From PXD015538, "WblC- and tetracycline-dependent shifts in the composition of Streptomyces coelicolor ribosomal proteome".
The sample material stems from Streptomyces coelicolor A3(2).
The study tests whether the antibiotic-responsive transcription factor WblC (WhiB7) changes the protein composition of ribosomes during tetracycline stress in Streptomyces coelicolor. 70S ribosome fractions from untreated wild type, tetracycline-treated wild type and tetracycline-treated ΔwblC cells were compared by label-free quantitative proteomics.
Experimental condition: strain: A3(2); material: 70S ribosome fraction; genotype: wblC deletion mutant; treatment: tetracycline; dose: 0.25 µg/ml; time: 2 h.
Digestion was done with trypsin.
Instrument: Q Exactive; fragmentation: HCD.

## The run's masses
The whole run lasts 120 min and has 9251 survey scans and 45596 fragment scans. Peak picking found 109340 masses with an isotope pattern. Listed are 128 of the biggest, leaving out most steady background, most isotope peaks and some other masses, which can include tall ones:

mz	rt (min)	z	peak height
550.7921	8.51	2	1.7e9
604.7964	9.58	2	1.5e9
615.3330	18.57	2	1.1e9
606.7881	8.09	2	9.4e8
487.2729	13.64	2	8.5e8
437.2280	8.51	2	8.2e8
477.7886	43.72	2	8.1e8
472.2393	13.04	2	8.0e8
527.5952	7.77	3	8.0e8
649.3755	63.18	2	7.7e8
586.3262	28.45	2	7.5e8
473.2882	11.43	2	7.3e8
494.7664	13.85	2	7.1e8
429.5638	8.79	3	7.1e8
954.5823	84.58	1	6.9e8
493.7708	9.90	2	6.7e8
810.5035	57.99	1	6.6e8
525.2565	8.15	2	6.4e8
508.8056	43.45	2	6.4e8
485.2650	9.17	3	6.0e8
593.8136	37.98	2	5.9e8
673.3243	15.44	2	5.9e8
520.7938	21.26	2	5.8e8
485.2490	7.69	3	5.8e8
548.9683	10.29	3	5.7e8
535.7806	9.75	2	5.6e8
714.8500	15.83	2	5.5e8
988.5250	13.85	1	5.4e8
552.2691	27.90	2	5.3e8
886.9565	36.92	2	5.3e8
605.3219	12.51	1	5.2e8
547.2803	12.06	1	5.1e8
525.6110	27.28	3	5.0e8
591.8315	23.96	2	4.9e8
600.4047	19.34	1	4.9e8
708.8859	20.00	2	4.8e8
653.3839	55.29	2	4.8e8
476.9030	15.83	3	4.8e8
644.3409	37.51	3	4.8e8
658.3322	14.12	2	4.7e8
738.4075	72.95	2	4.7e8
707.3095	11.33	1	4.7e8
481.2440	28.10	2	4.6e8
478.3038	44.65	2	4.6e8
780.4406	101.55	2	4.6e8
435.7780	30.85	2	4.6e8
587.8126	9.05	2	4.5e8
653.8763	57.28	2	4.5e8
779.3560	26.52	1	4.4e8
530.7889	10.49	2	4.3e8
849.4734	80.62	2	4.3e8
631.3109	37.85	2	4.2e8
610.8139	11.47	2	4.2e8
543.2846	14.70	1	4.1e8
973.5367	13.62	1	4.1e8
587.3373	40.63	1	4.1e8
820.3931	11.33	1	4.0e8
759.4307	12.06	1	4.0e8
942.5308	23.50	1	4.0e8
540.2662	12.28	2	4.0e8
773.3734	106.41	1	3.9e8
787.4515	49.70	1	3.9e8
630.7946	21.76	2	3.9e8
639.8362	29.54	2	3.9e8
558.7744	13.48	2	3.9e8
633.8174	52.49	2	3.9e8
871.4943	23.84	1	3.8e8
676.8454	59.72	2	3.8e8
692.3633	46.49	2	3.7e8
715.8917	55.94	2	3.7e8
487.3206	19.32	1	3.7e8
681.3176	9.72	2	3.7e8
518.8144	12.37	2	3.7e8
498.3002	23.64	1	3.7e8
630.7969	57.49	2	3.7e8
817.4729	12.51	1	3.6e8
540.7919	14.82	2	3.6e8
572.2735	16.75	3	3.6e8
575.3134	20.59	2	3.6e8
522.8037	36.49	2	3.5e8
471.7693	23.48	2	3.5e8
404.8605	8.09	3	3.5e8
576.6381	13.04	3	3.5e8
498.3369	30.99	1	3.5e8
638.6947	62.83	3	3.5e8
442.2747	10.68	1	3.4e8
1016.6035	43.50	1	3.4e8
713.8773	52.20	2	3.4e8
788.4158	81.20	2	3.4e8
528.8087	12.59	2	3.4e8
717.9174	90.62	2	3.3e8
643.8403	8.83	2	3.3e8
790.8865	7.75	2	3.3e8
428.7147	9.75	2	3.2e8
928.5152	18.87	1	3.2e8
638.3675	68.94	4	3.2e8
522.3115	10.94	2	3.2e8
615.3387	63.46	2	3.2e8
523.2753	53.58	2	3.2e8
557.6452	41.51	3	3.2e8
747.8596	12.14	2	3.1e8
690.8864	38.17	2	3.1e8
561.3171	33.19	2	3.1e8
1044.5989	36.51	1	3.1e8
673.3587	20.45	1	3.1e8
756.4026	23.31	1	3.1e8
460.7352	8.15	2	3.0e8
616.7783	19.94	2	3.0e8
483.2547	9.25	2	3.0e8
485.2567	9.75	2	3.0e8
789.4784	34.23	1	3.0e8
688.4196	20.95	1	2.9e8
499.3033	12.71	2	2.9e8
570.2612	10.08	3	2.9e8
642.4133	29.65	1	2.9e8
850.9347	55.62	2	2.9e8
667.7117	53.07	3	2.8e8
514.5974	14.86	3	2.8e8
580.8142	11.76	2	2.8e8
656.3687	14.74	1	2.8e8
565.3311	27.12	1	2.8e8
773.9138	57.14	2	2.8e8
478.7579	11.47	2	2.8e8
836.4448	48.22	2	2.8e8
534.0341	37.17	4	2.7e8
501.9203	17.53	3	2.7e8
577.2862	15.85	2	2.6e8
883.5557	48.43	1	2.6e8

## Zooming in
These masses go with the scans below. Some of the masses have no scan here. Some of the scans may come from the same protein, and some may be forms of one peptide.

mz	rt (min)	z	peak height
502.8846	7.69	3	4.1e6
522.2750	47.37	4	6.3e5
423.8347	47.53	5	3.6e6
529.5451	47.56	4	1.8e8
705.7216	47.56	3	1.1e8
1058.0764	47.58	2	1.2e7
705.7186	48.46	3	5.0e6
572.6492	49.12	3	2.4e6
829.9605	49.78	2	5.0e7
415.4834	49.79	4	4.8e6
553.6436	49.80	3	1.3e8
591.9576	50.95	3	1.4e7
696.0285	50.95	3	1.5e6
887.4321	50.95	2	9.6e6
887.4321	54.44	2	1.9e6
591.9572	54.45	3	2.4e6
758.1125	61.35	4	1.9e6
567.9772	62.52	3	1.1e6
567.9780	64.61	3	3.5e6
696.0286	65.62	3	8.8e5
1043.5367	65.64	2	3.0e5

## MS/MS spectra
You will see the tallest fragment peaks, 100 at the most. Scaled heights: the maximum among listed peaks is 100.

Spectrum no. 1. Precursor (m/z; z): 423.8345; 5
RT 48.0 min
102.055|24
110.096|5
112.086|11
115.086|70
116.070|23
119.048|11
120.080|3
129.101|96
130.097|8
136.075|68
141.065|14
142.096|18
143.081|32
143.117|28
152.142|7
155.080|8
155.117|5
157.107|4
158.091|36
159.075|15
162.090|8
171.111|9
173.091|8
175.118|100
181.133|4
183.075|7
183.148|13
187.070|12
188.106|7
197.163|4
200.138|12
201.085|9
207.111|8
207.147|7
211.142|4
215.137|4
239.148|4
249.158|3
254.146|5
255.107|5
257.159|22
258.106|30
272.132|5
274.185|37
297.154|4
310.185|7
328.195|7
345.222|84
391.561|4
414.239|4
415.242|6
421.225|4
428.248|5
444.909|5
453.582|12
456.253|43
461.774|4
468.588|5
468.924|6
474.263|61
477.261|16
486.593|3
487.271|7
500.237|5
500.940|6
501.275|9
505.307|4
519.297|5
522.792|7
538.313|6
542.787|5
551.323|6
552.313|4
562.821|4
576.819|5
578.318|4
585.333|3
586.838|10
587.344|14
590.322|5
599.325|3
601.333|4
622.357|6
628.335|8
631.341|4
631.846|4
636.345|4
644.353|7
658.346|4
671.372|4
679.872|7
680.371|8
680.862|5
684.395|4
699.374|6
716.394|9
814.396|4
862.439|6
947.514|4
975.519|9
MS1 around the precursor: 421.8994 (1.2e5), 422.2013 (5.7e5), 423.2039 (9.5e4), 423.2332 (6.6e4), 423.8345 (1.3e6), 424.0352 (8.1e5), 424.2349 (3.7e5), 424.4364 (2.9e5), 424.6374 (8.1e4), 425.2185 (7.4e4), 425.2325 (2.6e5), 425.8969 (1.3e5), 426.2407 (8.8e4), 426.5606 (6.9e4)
Ions assigned: 175.118 = y1, 274.185 = y2, 345.222 = y3, 474.263 = y4, 587.344 = y5, 684.395 = y6, 143.081 = b2, 258.106 = b3, 421.225 = b8 2+, 542.787 = b10 2+, 599.325 = b11 2+, 680.862 = b12 2+, 157.107 = y1-H2O, 158.091 = y1-NH3, 257.159 = y2-NH3, 328.195 = y3-NH3, 456.253 = y4-H2O, 552.313 = b6-H2O, 590.322 = b11-H2O 2+, 115.086 = a2, 143.117 = internal AV-CO, 159.075 = internal AD-CO, 171.111 = internal AV, 173.091 = internal EA-CO, 183.075 = internal EA-H2O, 183.148 = internal PL-CO, 187.070 = internal AD, 200.138 = internal AK, 201.085 = internal EA, 211.142 = internal PL, 272.132 = internal DR, 428.248 = internal DAKI, 102.055 = immonium E, 112.086 = immonium R-NH3, 136.075 = immonium Y
Proposed peptide: AADAKIDRDKLYAPLEAVR
Match probability: 99%
Lower-ranked matches: none found

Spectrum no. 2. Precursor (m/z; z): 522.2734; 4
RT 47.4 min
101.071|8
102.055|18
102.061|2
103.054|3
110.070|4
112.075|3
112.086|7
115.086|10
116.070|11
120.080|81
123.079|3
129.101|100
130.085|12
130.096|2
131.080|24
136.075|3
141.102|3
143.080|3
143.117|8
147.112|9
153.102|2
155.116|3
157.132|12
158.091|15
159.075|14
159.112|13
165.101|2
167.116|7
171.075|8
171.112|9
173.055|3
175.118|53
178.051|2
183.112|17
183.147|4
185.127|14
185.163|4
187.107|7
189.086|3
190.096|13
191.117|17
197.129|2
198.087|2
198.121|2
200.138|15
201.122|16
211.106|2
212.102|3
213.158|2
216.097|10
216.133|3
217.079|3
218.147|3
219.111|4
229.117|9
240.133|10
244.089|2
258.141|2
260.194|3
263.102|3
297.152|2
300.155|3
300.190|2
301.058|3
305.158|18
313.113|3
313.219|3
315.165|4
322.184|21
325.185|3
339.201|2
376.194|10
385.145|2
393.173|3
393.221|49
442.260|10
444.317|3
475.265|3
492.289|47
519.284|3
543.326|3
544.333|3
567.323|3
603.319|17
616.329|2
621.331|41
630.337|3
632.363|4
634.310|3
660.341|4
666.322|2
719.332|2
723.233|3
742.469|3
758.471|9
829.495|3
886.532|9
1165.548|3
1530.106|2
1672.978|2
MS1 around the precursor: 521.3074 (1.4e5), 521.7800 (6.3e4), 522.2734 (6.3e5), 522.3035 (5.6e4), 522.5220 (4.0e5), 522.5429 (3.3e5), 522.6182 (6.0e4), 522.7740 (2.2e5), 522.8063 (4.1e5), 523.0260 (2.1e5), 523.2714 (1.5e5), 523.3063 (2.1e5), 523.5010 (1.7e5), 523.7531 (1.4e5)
Ions assigned: 175.118 = y1, 322.184 = y2, 393.221 = y3, 492.289 = y4, 621.331 = y5, 185.127 = b2, 313.219 = b3, 442.260 = b4, 630.337 = b6, 158.091 = y1-NH3, 305.158 = y2-NH3, 376.194 = y3-NH3, 475.265 = y4-NH3, 603.319 = y5-H2O, 167.116 = b2-H2O, 157.132 = a2, 131.080 = internal GT-CO, 143.117 = internal VA-CO, 159.075 = internal GT, 171.075 = internal TS-H2O, 171.112 = internal VA, 173.055 = internal DG, 183.112 = internal TV-H2O, 189.086 = internal TS, 191.117 = internal AF-CO, 198.121 = internal SK-H2O, 200.138 = internal AK, 201.122 = internal TV, 211.106 = internal VE-H2O, 216.133 = internal SK, 219.111 = internal AF, 229.117 = internal VE, 240.133 = internal KE-H2O, 258.141 = internal KE, 263.102 = internal FD, 300.155 = internal EVA, 102.055 = immonium E, 112.086 = immonium R-NH3, 120.080 = immonium F
Proposed peptide: LAKETSTSKFDGTVEVAFR
Match probability: 99%
Lower-ranked matches: none found

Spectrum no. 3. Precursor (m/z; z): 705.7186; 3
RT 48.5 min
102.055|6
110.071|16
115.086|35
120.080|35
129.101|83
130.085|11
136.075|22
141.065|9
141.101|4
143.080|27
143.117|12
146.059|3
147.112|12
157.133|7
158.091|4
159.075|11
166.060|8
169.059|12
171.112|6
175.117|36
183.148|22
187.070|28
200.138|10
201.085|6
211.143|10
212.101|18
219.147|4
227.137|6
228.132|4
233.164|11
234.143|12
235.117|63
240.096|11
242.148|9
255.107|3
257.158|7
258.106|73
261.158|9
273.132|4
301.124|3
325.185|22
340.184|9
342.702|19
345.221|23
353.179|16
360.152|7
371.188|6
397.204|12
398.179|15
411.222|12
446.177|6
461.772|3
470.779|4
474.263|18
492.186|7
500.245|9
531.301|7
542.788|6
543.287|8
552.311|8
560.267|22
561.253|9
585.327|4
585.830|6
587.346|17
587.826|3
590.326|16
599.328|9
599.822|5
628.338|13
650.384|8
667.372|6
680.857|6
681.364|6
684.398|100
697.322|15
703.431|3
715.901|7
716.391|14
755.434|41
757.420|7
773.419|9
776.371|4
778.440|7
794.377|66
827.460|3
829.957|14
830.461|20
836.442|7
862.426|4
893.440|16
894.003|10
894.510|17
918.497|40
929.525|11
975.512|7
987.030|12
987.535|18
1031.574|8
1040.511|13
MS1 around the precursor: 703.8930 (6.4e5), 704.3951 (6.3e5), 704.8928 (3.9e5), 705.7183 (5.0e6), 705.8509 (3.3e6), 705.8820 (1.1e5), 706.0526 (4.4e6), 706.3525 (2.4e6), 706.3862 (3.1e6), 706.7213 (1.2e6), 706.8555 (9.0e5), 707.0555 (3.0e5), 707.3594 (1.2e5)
The same neutral mass as scan 1, in a different charge state and at about the same time. Recurring here: that scan's b10 2+, b11 2+, b12 2+, y1, y3, y4, y5 and y6.
Ions assigned: 175.117 = y1, 345.221 = y3, 474.263 = y4, 587.346 = y5, 684.398 = y6, 342.702 = y6 2+, 755.434 = y7, 918.497 = y8, 1031.574 = y9, 715.901 = y12 2+, 773.419 = y13 2+, 829.957 = y14 2+, 894.003 = y15 2+, 929.525 = y16 2+, 987.030 = y17 2+, 143.080 = b2, 258.106 = b3, 542.788 = b10 2+, 599.328 = b11 2+, 680.857 = b12 2+, 158.091 = y1-NH3, 257.158 = y2-NH3, 667.372 = y6-NH3, 240.096 = b3-H2O, 552.311 = b6-H2O, 590.326 = b11-H2O 2+, 115.086 = a2, 143.117 = internal AV-CO, 159.075 = internal AD-CO, 171.112 = internal AV, 183.148 = internal PL-CO, 187.070 = internal AD, 200.138 = internal AK, 201.085 = internal EA, 211.143 = internal PL, 340.184 = internal PLE, 411.222 = internal APLE, 500.245 = internal IDRD, 102.055 = immonium E, 136.075 = immonium Y, 543.287 = b10 2+ isotope, 681.364 = b12 2+ isotope, 830.461 = y14 2+ isotope, 894.510 = y15 2+ isotope, 987.535 = y17 2+ isotope
Proposed peptide: AADAKIDRDKLYAPLEAVR
Match probability: 99%
Lower-ranked matches: none found

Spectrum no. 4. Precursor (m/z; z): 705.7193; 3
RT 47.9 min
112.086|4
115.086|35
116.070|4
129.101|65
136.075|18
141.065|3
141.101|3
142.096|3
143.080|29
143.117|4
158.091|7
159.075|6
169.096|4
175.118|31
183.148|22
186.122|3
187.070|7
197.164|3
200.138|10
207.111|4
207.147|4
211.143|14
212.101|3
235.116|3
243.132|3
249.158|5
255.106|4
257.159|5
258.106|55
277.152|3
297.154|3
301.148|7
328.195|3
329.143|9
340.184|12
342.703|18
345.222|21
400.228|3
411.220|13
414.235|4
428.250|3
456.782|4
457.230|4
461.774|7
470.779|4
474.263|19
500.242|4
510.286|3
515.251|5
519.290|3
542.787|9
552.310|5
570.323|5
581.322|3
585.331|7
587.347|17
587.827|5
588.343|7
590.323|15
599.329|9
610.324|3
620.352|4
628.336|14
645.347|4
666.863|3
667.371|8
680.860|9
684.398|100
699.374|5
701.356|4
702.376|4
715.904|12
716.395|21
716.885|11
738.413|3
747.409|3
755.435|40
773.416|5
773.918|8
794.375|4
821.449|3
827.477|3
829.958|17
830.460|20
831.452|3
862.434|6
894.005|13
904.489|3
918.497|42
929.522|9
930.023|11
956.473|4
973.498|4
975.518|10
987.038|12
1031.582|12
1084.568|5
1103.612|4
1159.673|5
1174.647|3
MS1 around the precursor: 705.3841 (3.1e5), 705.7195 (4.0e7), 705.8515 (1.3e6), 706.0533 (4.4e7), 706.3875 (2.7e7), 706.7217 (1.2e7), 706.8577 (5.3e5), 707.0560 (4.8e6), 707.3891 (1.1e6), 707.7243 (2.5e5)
Same neutral mass as scan 1, in a different charge state and at about the same time. Shared peaks include that scan's b10 2+, b11 2+, b12 2+, y1, y3, y4, y5 and y6.
Ions assigned: 175.118 = y1, 345.222 = y3, 474.263 = y4, 587.347 = y5, 684.398 = y6, 342.703 = y6 2+, 755.435 = y7, 918.497 = y8, 1031.582 = y9, 1159.673 = y10, 715.904 = y12 2+, 773.416 = y13 2+, 829.958 = y14 2+, 894.005 = y15 2+, 929.522 = y16 2+, 987.038 = y17 2+, 143.080 = b2, 258.106 = b3, 329.143 = b4, 570.323 = b6, 956.473 = b9, 1084.568 = b10, 542.787 = b10 2+, 599.329 = b11 2+, 680.860 = b12 2+, 821.449 = b15 2+, 158.091 = y1-NH3, 257.159 = y2-NH3, 328.195 = y3-NH3, 667.371 = y6-NH3, 738.413 = y7-NH3, 552.310 = b6-H2O, 277.152 = b6-NH3 2+, 590.323 = b11-H2O 2+, 115.086 = a2, 301.148 = a4, 141.101 = internal AP-CO, 159.075 = internal AD-CO, 169.096 = internal AP, 183.148 = internal PL-CO, 187.070 = internal AD, 200.138 = internal AK, 211.143 = internal PL, 243.132 = internal LE, 340.184 = internal PLE, 400.228 = internal RDK, 411.220 = internal APLE, 428.250 = internal DAKI, 500.242 = internal IDRD, 510.286 = internal PLEAV, 515.251 = internal DRDK, 112.086 = immonium R-NH3, 136.075 = immonium Y, 773.918 = y13 2+ isotope, 830.460 = y14 2+ isotope, 930.023 = y16 2+ isotope
Proposed peptide: AADAKIDRDKLYAPLEAVR
Match probability: 99%
Lower-ranked matches: none found

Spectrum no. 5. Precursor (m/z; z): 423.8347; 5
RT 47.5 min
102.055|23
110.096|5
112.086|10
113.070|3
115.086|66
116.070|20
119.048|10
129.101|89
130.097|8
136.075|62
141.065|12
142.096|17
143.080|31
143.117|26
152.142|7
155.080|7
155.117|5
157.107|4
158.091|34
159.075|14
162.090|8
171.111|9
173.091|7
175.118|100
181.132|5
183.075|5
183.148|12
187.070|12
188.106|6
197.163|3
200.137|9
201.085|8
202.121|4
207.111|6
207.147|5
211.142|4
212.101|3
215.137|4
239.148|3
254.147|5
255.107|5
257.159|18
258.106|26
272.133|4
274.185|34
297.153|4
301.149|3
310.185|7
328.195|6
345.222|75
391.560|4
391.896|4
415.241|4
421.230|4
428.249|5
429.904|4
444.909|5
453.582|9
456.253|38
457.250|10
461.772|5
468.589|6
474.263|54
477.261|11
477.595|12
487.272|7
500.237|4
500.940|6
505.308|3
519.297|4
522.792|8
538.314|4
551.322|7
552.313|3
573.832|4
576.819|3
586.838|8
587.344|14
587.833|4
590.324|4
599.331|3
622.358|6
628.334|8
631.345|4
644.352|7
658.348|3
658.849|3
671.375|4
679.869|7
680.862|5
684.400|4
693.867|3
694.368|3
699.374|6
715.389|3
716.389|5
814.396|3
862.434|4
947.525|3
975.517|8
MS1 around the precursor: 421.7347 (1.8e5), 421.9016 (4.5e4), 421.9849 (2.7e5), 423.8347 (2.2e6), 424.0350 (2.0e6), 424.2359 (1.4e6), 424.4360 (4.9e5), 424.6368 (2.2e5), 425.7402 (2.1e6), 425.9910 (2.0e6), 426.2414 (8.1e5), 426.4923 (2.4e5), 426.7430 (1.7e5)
The same precursor as scan 1. Recurring here: scan 1's b11 2+, b12 2+, y1, y2, y3, y4, y5 and y6.
Ions assigned: 175.118 = y1, 274.185 = y2, 345.222 = y3, 474.263 = y4, 587.344 = y5, 684.400 = y6, 143.080 = b2, 258.106 = b3, 421.230 = b8 2+, 599.331 = b11 2+, 680.862 = b12 2+, 157.107 = y1-H2O, 158.091 = y1-NH3, 257.159 = y2-NH3, 328.195 = y3-NH3, 456.253 = y4-H2O, 552.313 = b6-H2O, 590.324 = b11-H2O 2+, 115.086 = a2, 143.117 = internal AV-CO, 159.075 = internal AD-CO, 171.111 = internal AV, 173.091 = internal EA-CO, 183.075 = internal EA-H2O, 183.148 = internal PL-CO, 187.070 = internal AD, 200.137 = internal AK, 201.085 = internal EA, 211.142 = internal PL, 272.133 = internal DR, 428.249 = internal DAKI, 102.055 = immonium E, 112.086 = immonium R-NH3, 136.075 = immonium Y
Proposed peptide: AADAKIDRDKLYAPLEAVR
Match probability: 99%
Lower-ranked matches: none found

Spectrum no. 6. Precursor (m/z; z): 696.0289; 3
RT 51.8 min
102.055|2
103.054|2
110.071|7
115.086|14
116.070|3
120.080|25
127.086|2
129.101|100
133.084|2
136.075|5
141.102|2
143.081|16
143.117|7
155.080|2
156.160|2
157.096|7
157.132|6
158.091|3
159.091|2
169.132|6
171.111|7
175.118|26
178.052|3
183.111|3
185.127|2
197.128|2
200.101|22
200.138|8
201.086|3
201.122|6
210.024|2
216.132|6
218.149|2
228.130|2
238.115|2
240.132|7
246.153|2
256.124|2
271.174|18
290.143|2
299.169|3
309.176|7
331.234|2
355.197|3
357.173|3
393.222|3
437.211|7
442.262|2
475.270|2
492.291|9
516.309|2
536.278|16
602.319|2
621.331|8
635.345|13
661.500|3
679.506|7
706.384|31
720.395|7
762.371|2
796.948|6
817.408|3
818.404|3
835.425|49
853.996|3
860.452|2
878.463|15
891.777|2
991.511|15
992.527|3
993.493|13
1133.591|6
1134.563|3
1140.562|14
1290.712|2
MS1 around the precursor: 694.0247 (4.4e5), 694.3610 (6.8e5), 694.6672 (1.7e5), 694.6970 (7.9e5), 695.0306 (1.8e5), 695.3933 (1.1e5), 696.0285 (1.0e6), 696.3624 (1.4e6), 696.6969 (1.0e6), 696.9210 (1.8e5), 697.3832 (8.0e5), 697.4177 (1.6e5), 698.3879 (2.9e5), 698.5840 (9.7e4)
The same neutral mass as scan 2, at another charge, but 4 min later. The peaks in common include scan 2's b2, b4, y1, y3, y4 and y5.
Ions assigned: 175.118 = y1, 393.222 = y3, 492.291 = y4, 621.331 = y5, 720.395 = y6, 878.463 = y8, 993.493 = y9, 1140.562 = y10, 185.127 = b2, 442.262 = b4, 158.091 = y1-NH3, 860.452 = y8-H2O, 157.132 = a2, 102.055 = immonium E, 120.080 = immonium F
Proposed peptide: LAKETSTSKFDGTVEVAFR
Match probability: 99%
Lower-ranked matches: none found

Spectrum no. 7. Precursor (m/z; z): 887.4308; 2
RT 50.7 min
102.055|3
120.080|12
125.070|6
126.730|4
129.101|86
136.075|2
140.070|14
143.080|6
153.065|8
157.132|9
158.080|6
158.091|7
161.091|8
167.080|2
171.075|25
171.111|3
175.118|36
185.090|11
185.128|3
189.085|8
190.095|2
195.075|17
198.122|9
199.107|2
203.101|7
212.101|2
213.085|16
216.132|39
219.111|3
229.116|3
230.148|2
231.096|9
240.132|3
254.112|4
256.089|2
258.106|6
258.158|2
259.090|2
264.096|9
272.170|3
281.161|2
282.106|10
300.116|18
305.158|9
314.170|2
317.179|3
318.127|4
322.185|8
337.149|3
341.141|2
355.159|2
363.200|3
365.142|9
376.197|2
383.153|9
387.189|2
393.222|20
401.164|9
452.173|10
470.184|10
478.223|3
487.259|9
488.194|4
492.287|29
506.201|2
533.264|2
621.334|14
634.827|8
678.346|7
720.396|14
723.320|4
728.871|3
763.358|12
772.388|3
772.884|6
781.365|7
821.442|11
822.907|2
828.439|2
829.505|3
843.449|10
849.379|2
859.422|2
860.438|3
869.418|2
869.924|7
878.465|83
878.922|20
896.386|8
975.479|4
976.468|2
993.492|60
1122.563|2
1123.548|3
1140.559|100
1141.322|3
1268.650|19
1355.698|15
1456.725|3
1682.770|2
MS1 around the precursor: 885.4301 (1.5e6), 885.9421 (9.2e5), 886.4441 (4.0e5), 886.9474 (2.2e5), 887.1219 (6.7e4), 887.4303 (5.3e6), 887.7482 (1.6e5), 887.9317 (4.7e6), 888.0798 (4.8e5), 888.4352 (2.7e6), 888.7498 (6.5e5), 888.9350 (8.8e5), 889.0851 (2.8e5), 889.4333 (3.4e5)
Against scan 2, this peptide measures about 312.22 Da lighter. The peaks in common include scan 2's y1, y2, y3, y4 and y5. Moved by the same mass: that scan's b6 to 318.127 (b3 here).
Ions assigned: 175.118 = y1, 322.185 = y2, 393.222 = y3, 492.287 = y4, 621.334 = y5, 720.396 = y6, 821.442 = y7, 878.465 = y8, 993.492 = y9, 1140.559 = y10, 1268.650 = y11, 634.827 = y11 2+, 1355.698 = y12, 678.346 = y12 2+, 1456.725 = y13, 728.871 = y13 2+, 772.388 = y14 2+, 822.907 = y15 2+, 231.096 = b2, 318.127 = b3, 506.201 = b5, 781.365 = b7, 896.386 = b8, 158.091 = y1-NH3, 305.158 = y2-NH3, 376.197 = y3-NH3, 975.479 = y9-H2O, 976.468 = y9-NH3, 1122.563 = y10-H2O, 1123.548 = y10-NH3, 213.085 = b2-H2O, 300.116 = b3-H2O, 401.164 = b4-H2O, 488.194 = b5-H2O, 763.358 = b7-H2O, 102.055 = a1, 203.101 = a2, 878.922 = parent-NH3 2+, 161.091 = internal TS-CO, 171.075 = internal TS-H2O, 171.111 = internal VA, 189.085 = internal TS, 198.122 = internal SK-H2O, 216.132 = internal SK, 219.111 = internal AF, 229.116 = internal VE, 317.179 = internal TSK, 363.200 = internal SKF, 478.223 = internal SKFD, 120.080 = immonium F
Proposed peptide: ETSTSKFDGTVEVAFR
Match probability: 99%
Lower-ranked matches: none found

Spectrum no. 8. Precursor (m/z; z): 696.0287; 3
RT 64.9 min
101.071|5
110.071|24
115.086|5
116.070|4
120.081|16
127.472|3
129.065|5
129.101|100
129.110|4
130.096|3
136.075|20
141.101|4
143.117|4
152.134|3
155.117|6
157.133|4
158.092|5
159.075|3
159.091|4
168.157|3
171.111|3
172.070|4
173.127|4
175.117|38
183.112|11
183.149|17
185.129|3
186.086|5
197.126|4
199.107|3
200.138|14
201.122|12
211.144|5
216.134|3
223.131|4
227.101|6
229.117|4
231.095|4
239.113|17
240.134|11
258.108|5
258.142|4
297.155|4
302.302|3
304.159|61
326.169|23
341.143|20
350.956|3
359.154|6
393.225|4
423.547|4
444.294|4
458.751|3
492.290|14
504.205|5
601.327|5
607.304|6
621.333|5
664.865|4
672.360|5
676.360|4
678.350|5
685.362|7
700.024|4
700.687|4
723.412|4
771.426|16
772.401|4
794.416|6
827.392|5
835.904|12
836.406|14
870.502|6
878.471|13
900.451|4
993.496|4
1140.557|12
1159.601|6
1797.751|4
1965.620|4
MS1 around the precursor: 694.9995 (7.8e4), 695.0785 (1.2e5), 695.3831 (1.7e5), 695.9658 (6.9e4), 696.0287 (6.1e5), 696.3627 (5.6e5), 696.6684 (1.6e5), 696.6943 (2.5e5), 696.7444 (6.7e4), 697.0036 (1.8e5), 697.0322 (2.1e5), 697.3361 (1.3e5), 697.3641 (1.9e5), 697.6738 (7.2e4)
Same neutral mass as scan 2, in a different charge state, but 18 min later. Recurring here: that scan's b2, y1, y3, y4 and y5.
Ions assigned: 175.117 = y1, 393.225 = y3, 492.290 = y4, 621.333 = y5, 878.471 = y8, 993.496 = y9, 1140.557 = y10, 678.350 = y12 2+, 772.401 = y14 2+, 185.129 = b2, 158.092 = y1-NH3, 157.133 = a2, 120.081 = immonium F
Proposed peptide: LAKETSTSKFDGTVEVAFR
Match probability: 99%
Lower-ranked matches: none found

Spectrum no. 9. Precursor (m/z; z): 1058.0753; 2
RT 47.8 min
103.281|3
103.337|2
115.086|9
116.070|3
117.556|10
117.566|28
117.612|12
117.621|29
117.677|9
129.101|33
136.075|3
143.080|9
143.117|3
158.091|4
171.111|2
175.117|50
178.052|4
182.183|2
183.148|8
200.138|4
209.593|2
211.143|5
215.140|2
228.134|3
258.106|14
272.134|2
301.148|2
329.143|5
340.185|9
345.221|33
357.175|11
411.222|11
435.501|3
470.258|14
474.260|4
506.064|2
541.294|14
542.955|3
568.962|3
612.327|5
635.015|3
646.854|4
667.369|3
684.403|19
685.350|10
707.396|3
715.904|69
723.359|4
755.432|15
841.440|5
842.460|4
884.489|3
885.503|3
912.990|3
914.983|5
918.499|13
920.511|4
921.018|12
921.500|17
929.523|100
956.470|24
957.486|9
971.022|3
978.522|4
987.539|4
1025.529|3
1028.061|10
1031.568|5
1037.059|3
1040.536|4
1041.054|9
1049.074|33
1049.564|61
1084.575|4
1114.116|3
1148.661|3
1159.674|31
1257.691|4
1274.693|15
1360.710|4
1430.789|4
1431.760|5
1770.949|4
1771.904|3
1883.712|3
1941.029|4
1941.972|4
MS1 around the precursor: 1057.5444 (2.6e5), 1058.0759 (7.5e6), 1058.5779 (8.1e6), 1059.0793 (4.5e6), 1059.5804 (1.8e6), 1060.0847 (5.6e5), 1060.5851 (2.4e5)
Same neutral mass as scan 4, at another charge and at about the same time. Recurring here: that scan's y4, y6, y7, y8, y9, y10, y12 2+ and y16 2+.
Ions assigned: 175.117 = y1, 345.221 = y3, 474.260 = y4, 684.403 = y6, 755.432 = y7, 918.499 = y8, 1031.568 = y9, 1159.674 = y10, 1274.693 = y11, 1430.789 = y12, 715.904 = y12 2+, 929.523 = y16 2+, 143.080 = b2, 258.106 = b3, 329.143 = b4, 685.350 = b7, 841.440 = b8, 956.470 = b9, 1084.575 = b10, 1360.710 = b12, 1431.760 = b13, 1770.949 = b16, 921.500 = b17 2+, 1941.029 = b18, 971.022 = b18 2+, 158.091 = y1-NH3, 667.369 = y6-NH3, 1257.691 = y11-NH3, 707.396 = y12-NH3 2+, 885.503 = y15-NH3 2+, 920.511 = y16-H2O 2+, 921.018 = y16-NH3 2+, 978.522 = y17-NH3 2+, 115.086 = a2, 301.148 = a4, 1049.074 = parent-H2O 2+, 1049.564 = parent-NH3 2+, 143.117 = internal AV-CO, 171.111 = internal AV, 183.148 = internal PL-CO, 200.138 = internal AK, 211.143 = internal PL, 272.134 = internal DR, 340.185 = internal PLE, 411.222 = internal APLE, 136.075 = immonium Y
Proposed peptide: AADAKIDRDKLYAPLEAVR
Match probability: 99%
Lower-ranked matches: none found

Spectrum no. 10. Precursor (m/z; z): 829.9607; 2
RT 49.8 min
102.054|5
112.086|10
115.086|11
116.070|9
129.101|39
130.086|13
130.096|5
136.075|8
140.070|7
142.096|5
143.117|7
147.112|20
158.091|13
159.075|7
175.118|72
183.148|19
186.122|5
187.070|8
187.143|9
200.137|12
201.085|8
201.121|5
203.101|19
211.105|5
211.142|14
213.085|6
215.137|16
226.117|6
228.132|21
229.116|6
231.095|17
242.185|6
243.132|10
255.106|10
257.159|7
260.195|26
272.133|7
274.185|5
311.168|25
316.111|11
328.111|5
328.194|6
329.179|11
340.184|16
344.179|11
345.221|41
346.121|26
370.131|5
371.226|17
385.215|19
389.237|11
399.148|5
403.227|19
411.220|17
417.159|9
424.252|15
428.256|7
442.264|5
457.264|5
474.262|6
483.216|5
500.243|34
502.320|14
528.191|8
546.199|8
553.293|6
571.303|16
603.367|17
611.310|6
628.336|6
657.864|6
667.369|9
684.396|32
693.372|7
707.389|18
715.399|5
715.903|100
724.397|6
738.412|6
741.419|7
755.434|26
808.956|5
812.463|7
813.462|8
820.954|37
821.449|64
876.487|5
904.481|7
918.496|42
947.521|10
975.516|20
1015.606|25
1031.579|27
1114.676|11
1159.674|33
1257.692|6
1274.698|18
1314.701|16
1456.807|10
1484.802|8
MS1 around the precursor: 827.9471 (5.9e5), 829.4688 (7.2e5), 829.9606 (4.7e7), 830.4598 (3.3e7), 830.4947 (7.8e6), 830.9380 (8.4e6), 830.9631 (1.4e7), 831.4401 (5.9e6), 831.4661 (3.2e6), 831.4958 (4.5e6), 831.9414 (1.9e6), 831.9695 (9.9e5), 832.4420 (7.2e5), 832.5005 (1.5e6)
Compared with scan 3, the neutral mass is about 456.23 Da lighter. The peaks in common include that scan's y1, y3, y4, y6, y7, y8, y9 and y12 2+.
Ions assigned: 175.118 = y1, 274.185 = y2, 345.221 = y3, 474.262 = y4, 684.396 = y6, 755.434 = y7, 918.496 = y8, 1031.579 = y9, 1159.674 = y10, 1274.698 = y11, 715.903 = y12 2+, 229.116 = b2, 385.215 = b3, 500.243 = b4, 628.336 = b5, 741.419 = b6, 904.481 = b7, 975.516 = b8, 1314.701 = b11, 693.372 = b12 2+, 1484.802 = b13, 158.091 = y1-NH3, 257.159 = y2-NH3, 328.194 = y3-NH3, 667.369 = y6-NH3, 738.412 = y7-NH3, 707.389 = y12-NH3 2+, 211.105 = b2-H2O, 483.216 = b4-NH3, 611.310 = b5-NH3, 724.397 = b6-NH3, 201.121 = a2, 876.487 = a7, 947.521 = a8, 1456.807 = a13, 820.954 = parent-H2O 2+, 821.449 = parent-NH3 2+, 183.148 = internal PL-CO, 201.085 = internal EA, 211.142 = internal PL, 215.137 = internal LE-CO, 242.185 = internal KL, 243.132 = internal LE, 272.133 = internal DR, 340.184 = internal PLE, 411.220 = internal APLE, 102.054 = immonium E, 112.086 = immonium R-NH3, 136.075 = immonium Y
Proposed peptide: IDRDKLYAPLEAVR
Match probability: 99%
Lower-ranked matches: none found

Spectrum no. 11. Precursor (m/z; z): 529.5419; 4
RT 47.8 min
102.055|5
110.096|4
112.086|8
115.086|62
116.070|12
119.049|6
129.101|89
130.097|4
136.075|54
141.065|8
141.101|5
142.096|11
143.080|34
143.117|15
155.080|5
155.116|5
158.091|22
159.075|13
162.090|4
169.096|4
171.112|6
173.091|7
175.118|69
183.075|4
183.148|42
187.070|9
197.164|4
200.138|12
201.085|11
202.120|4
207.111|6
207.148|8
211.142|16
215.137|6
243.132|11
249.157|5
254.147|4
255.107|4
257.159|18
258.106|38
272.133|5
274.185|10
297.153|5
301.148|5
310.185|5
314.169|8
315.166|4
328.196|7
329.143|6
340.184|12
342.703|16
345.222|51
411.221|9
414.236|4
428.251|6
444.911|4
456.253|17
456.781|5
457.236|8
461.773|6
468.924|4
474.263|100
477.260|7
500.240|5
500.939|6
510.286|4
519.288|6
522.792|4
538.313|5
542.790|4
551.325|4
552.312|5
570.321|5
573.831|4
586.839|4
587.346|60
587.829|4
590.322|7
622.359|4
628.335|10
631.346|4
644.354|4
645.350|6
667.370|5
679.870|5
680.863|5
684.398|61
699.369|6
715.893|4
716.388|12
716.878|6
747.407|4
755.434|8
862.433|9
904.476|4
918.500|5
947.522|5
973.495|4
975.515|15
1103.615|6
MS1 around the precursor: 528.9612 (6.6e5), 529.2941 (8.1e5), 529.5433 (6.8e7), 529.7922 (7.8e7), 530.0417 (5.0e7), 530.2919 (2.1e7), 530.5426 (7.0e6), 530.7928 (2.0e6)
The same neutral mass as scan 5, in a different charge state and at about the same time. The peaks in common include that scan's b3, b12 2+, y1, y2, y3, y4, y5 and y6.
Ions assigned: 175.118 = y1, 274.185 = y2, 345.222 = y3, 474.263 = y4, 587.346 = y5, 684.398 = y6, 342.703 = y6 2+, 755.434 = y7, 918.500 = y8, 143.080 = b2, 258.106 = b3, 329.143 = b4, 457.236 = b5, 570.321 = b6, 542.790 = b10 2+, 680.863 = b12 2+, 158.091 = y1-NH3, 257.159 = y2-NH3, 328.196 = y3-NH3, 456.253 = y4-H2O, 667.370 = y6-NH3, 552.312 = b6-H2O, 590.322 = b11-H2O 2+, 115.086 = a2, 301.148 = a4, 141.101 = internal AP-CO, 143.117 = internal AV-CO, 159.075 = internal AD-CO, 169.096 = internal AP, 171.112 = internal AV, 173.091 = internal EA-CO, 183.075 = internal EA-H2O, 183.148 = internal PL-CO, 187.070 = internal AD, 200.138 = internal AK, 201.085 = internal EA, 211.142 = internal PL, 215.137 = internal LE-CO, 243.132 = internal LE, 272.133 = internal DR, 314.169 = internal LEA, 315.166 = internal DAK, 340.184 = internal PLE, 411.221 = internal APLE, 428.251 = internal DAKI, 500.240 = internal IDRD, 510.286 = internal PLEAV, 102.055 = immonium E, 112.086 = immonium R-NH3, 136.075 = immonium Y
Proposed peptide: AADAKIDRDKLYAPLEAVR
Match probability: 99%
Lower-ranked matches: none found

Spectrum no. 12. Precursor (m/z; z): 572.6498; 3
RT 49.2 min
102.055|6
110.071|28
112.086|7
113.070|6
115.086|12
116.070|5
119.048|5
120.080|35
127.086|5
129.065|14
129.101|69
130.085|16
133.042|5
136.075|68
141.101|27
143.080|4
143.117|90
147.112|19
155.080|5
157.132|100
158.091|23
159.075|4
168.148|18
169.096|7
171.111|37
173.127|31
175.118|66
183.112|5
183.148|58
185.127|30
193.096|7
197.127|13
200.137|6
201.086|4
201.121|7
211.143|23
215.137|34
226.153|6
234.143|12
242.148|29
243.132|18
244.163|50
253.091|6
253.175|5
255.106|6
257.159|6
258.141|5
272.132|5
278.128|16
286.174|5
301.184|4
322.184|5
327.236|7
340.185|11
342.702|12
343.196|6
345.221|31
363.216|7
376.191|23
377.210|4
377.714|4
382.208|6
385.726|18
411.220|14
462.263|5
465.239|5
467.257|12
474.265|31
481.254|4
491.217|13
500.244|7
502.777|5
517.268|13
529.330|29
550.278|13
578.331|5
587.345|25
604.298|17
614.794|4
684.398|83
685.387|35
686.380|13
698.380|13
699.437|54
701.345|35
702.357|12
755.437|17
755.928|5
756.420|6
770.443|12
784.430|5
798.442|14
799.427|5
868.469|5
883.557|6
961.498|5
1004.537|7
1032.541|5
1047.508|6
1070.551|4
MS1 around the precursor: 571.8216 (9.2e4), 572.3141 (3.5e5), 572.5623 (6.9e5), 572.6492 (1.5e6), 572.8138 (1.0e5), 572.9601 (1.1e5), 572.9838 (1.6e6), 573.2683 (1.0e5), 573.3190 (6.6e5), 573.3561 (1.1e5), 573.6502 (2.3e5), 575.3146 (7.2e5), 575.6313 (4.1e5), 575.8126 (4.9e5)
Against scan 10, the neutral mass is about 57.02 Da heavier. Recurring here: that scan's b4, y1, y3, y4, y6 and y7. Moved by the same mass: that scan's b6 to 798.442, b7 to 961.498, b8 to 1032.541.
Ions assigned: 175.118 = y1, 345.221 = y3, 474.265 = y4, 587.345 = y5, 684.398 = y6, 342.702 = y6 2+, 755.437 = y7, 500.244 = b4, 798.442 = b6, 961.498 = b7, 481.254 = b7 2+, 1032.541 = b8, 158.091 = y1-NH3, 257.159 = y2-NH3, 201.121 = a2, 770.443 = a6, 340.185 = internal PLE, 411.220 = internal APLE, 102.055 = immonium E, 112.086 = immonium R-NH3, 136.075 = immonium Y
Proposed peptide: IDRDK(+57.02)LYAPLEAVR
Match probability: 60%
Lower-ranked matches: none found

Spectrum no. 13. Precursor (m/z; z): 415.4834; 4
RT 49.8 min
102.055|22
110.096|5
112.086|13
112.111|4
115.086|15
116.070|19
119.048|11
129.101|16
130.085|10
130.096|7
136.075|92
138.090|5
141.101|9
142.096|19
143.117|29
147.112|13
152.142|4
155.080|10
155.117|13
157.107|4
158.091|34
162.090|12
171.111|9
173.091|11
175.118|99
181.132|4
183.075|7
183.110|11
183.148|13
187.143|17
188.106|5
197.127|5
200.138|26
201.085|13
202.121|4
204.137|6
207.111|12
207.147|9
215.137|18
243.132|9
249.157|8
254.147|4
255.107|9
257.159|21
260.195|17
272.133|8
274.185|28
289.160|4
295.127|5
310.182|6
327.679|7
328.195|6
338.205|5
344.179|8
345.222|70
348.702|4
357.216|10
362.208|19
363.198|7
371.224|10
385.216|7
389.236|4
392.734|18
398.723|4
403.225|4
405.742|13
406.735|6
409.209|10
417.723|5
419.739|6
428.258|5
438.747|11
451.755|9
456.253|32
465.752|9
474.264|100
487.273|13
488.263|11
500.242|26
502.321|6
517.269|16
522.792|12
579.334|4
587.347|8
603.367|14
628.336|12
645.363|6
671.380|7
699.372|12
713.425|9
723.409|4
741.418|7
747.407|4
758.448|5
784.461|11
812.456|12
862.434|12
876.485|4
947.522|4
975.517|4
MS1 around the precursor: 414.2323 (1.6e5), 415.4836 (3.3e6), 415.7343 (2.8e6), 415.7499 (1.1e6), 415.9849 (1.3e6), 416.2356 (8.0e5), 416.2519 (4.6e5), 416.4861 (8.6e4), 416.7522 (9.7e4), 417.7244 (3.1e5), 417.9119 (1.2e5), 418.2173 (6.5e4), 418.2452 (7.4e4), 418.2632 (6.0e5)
Same neutral mass as scan 10, in a different charge state and at about the same time. Shared peaks include scan 10's b4, b5, b6, b8, y1, y2, y3 and y4.
Ions assigned: 175.118 = y1, 274.185 = y2, 345.222 = y3, 474.264 = y4, 587.347 = y5, 385.216 = b3, 500.242 = b4, 628.336 = b5, 741.418 = b6, 975.517 = b8, 488.263 = b8 2+, 157.107 = y1-H2O, 158.091 = y1-NH3, 257.159 = y2-NH3, 328.195 = y3-NH3, 456.253 = y4-H2O, 723.409 = b6-H2O, 362.208 = b6-H2O 2+, 713.425 = a6, 947.522 = a8, 143.117 = internal AV-CO, 171.111 = internal AV, 173.091 = internal EA-CO, 183.075 = internal EA-H2O, 201.085 = internal EA, 215.137 = internal LE-CO, 243.132 = internal LE, 272.133 = internal DR, 102.055 = immonium E, 112.086 = immonium R-NH3, 136.075 = immonium Y
Proposed peptide: IDRDKLYAPLEAVR
Match probability: 98%
Lower-ranked matches: none found

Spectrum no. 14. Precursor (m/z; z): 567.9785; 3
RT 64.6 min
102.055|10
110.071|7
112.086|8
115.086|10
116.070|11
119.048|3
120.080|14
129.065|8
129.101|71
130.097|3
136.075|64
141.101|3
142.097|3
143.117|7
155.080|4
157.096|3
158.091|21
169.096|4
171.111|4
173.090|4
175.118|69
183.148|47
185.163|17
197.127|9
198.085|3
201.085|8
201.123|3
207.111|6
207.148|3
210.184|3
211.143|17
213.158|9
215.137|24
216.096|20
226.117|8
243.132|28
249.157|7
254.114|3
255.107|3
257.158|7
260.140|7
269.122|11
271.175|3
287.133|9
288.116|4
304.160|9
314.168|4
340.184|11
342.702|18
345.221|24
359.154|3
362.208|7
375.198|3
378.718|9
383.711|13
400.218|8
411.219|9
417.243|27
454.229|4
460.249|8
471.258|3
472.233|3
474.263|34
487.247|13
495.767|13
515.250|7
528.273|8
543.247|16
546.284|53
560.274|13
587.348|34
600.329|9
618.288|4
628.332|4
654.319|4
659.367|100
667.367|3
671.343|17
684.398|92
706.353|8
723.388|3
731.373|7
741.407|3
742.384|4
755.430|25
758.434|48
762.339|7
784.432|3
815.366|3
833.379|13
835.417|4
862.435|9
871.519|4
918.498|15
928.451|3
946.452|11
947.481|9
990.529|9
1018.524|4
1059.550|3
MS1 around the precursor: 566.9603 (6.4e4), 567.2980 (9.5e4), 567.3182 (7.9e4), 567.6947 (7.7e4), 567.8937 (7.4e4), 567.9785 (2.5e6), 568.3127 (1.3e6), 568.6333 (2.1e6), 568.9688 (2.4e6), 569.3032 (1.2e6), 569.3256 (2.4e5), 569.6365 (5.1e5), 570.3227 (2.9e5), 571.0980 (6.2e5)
Compared with scan 10, this peptide measures about 43.01 Da heavier. Shared peaks include that scan's y1, y3, y4, y6, y7 and y8. Shifted by that mass: scan 10's b4 to 543.247, b5 to 671.343, b6 to 784.432, b7 to 947.481, b8 to 1018.524.
Ions assigned: 175.118 = y1, 345.221 = y3, 474.263 = y4, 587.348 = y5, 684.398 = y6, 342.702 = y6 2+, 755.430 = y7, 918.498 = y8, 157.096 = b1, 543.247 = b4, 671.343 = b5, 784.432 = b6, 947.481 = b7, 1018.524 = b8, 158.091 = y1-NH3, 257.158 = y2-NH3, 667.367 = y6-NH3, 254.114 = b2-H2O, 654.319 = b5-NH3, 383.711 = b6-H2O 2+, 706.353 = b12-NH3 2+, 129.101 = a1, 515.250 = a4, 990.529 = a8, 141.101 = internal AP-CO, 143.117 = internal AV-CO, 169.096 = internal AP, 171.111 = internal AV, 173.090 = internal EA-CO, 183.148 = internal PL-CO, 201.085 = internal EA, 211.143 = internal PL, 215.137 = internal LE-CO, 243.132 = internal LE, 314.168 = internal LEA, 340.184 = internal PLE, 411.219 = internal APLE, 102.055 = immonium E, 112.086 = immonium R-NH3, 136.075 = immonium Y
Proposed peptide: (+43.01)-IDRDKLYAPLEAVR
Match probability: 75%
Lower-ranked matches: none found

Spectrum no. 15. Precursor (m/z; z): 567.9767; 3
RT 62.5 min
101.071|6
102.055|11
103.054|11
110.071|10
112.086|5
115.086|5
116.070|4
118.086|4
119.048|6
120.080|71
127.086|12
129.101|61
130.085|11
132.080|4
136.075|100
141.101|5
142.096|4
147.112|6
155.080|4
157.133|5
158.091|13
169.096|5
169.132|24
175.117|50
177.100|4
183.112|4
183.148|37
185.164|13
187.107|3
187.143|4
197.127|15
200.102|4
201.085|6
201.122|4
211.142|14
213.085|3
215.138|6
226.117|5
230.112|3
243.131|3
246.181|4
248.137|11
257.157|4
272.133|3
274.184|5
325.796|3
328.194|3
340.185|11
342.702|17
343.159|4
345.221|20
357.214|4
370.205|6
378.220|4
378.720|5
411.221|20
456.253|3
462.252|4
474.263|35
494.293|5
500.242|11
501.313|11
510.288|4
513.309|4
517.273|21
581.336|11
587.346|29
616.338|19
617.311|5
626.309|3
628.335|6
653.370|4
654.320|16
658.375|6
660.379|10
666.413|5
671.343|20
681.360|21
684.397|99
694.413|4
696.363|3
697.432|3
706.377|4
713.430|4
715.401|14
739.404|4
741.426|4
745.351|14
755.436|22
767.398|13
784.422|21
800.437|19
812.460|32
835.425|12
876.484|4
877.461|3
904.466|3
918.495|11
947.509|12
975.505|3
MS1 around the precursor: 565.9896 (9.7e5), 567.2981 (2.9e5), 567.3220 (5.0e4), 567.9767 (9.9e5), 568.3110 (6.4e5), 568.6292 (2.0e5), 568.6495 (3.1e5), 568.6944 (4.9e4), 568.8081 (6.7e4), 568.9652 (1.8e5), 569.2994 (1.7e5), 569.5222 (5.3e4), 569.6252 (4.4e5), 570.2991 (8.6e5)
Compared with scan 10, the neutral mass is about 43.00 Da heavier. Recurring here: scan 10's b4, y1, y2, y3, y4, y6, y7 and y8. Moved by the same mass: that scan's b5 to 671.343, b6 to 784.422.
Ions assigned: 175.117 = y1, 274.184 = y2, 345.221 = y3, 474.263 = y4, 587.346 = y5, 684.397 = y6, 342.702 = y6 2+, 755.436 = y7, 378.220 = y7 2+, 918.495 = y8, 500.242 = b4, 671.343 = b5, 784.422 = b6, 158.091 = y1-NH3, 257.157 = y2-NH3, 328.194 = y3-NH3, 456.253 = y4-H2O, 654.320 = b5-NH3, 767.398 = b6-NH3, 201.122 = a2, 141.101 = internal AP-CO, 169.096 = internal AP, 183.148 = internal PL-CO, 201.085 = internal EA, 211.142 = internal PL, 215.138 = internal LE-CO, 243.131 = internal LE, 272.133 = internal DR, 340.185 = internal PLE, 411.221 = internal APLE, 510.288 = internal PLEAV, 102.055 = immonium E, 112.086 = immonium R-NH3, 136.075 = immonium Y
Proposed peptide: IDRDK(+43.01)LYAPLEAVR
Match probability: 80%
Lower-ranked matches: (+43.01)-IDRDKLYAPLEAVR, probability 5%
These differ only in where the modification sits.

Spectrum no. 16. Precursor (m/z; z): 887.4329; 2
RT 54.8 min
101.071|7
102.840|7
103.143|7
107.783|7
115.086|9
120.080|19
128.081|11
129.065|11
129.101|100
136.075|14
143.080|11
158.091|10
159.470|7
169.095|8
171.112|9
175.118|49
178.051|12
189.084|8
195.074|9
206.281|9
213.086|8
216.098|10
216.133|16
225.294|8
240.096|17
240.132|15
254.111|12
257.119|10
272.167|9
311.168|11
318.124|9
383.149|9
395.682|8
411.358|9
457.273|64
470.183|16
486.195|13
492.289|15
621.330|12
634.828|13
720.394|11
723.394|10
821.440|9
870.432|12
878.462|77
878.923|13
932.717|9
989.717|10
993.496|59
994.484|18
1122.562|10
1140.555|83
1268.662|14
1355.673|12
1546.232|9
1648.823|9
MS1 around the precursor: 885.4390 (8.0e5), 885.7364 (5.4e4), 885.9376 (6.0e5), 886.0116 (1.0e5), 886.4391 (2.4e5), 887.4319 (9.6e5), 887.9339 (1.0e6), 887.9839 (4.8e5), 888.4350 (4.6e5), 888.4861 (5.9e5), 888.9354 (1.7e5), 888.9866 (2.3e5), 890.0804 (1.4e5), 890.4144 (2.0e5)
Same precursor as scan 7, but 4 min later. Recurring here: that scan's y6, y7, y8, y9, y10, y11, y11 2+ and y12.
Ions assigned: 175.118 = y1, 492.289 = y4, 621.330 = y5, 720.394 = y6, 821.440 = y7, 878.462 = y8, 993.496 = y9, 1140.555 = y10, 1268.662 = y11, 634.828 = y11 2+, 1355.673 = y12, 318.124 = b3, 158.091 = y1-NH3, 1122.562 = y10-H2O, 213.086 = b2-H2O, 878.923 = parent-NH3 2+, 171.112 = internal VA, 189.084 = internal TS, 216.133 = internal SK, 120.080 = immonium F
Proposed peptide: ETSTSKFDGTVEVAFR
Match probability: 99%
Lower-ranked matches: none found

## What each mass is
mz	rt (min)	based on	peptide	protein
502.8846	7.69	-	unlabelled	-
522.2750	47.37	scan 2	LAKETSTSKFDGTVEVAFR	rplA
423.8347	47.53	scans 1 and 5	AADAKIDRDKLYAPLEAVR	rplA
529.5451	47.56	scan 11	AADAKIDRDKLYAPLEAVR	rplA
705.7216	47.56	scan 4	AADAKIDRDKLYAPLEAVR	rplA
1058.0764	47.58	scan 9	AADAKIDRDKLYAPLEAVR	rplA
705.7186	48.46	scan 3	AADAKIDRDKLYAPLEAVR	rplA
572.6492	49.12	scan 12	IDRDK(+57.02)LYAPLEAVR (uncertain)	rplA, if the peptide is right
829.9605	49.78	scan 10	IDRDKLYAPLEAVR	rplA
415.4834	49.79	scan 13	IDRDKLYAPLEAVR	rplA
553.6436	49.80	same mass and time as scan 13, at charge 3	IDRDKLYAPLEAVR	rplA
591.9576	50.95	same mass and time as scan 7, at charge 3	ETSTSKFDGTVEVAFR	rplA
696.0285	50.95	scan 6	LAKETSTSKFDGTVEVAFR	rplA
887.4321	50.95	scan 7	ETSTSKFDGTVEVAFR	rplA
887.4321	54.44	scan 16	ETSTSKFDGTVEVAFR	rplA
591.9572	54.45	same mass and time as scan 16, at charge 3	ETSTSKFDGTVEVAFR	rplA
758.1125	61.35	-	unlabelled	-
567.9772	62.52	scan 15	IDRDK(+43.01)LYAPLEAVR (site uncertain)	rplA
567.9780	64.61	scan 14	(+43.01)-IDRDKLYAPLEAVR (uncertain)	rplA, if the peptide is right
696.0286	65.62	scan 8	LAKETSTSKFDGTVEVAFR	rplA
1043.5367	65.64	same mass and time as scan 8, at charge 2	LAKETSTSKFDGTVEVAFR	rplA

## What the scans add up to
- Scans 1, 2, 3, 4, 5, 6, 7, 8, 9, 10, 11, 13, 15 and 16: 4 peptides of Large ribosomal subunit protein uL1 (rplA, P48950). These scans cover residues 10-47 of its 241 residues. Scans 12 and 14 may belong here too.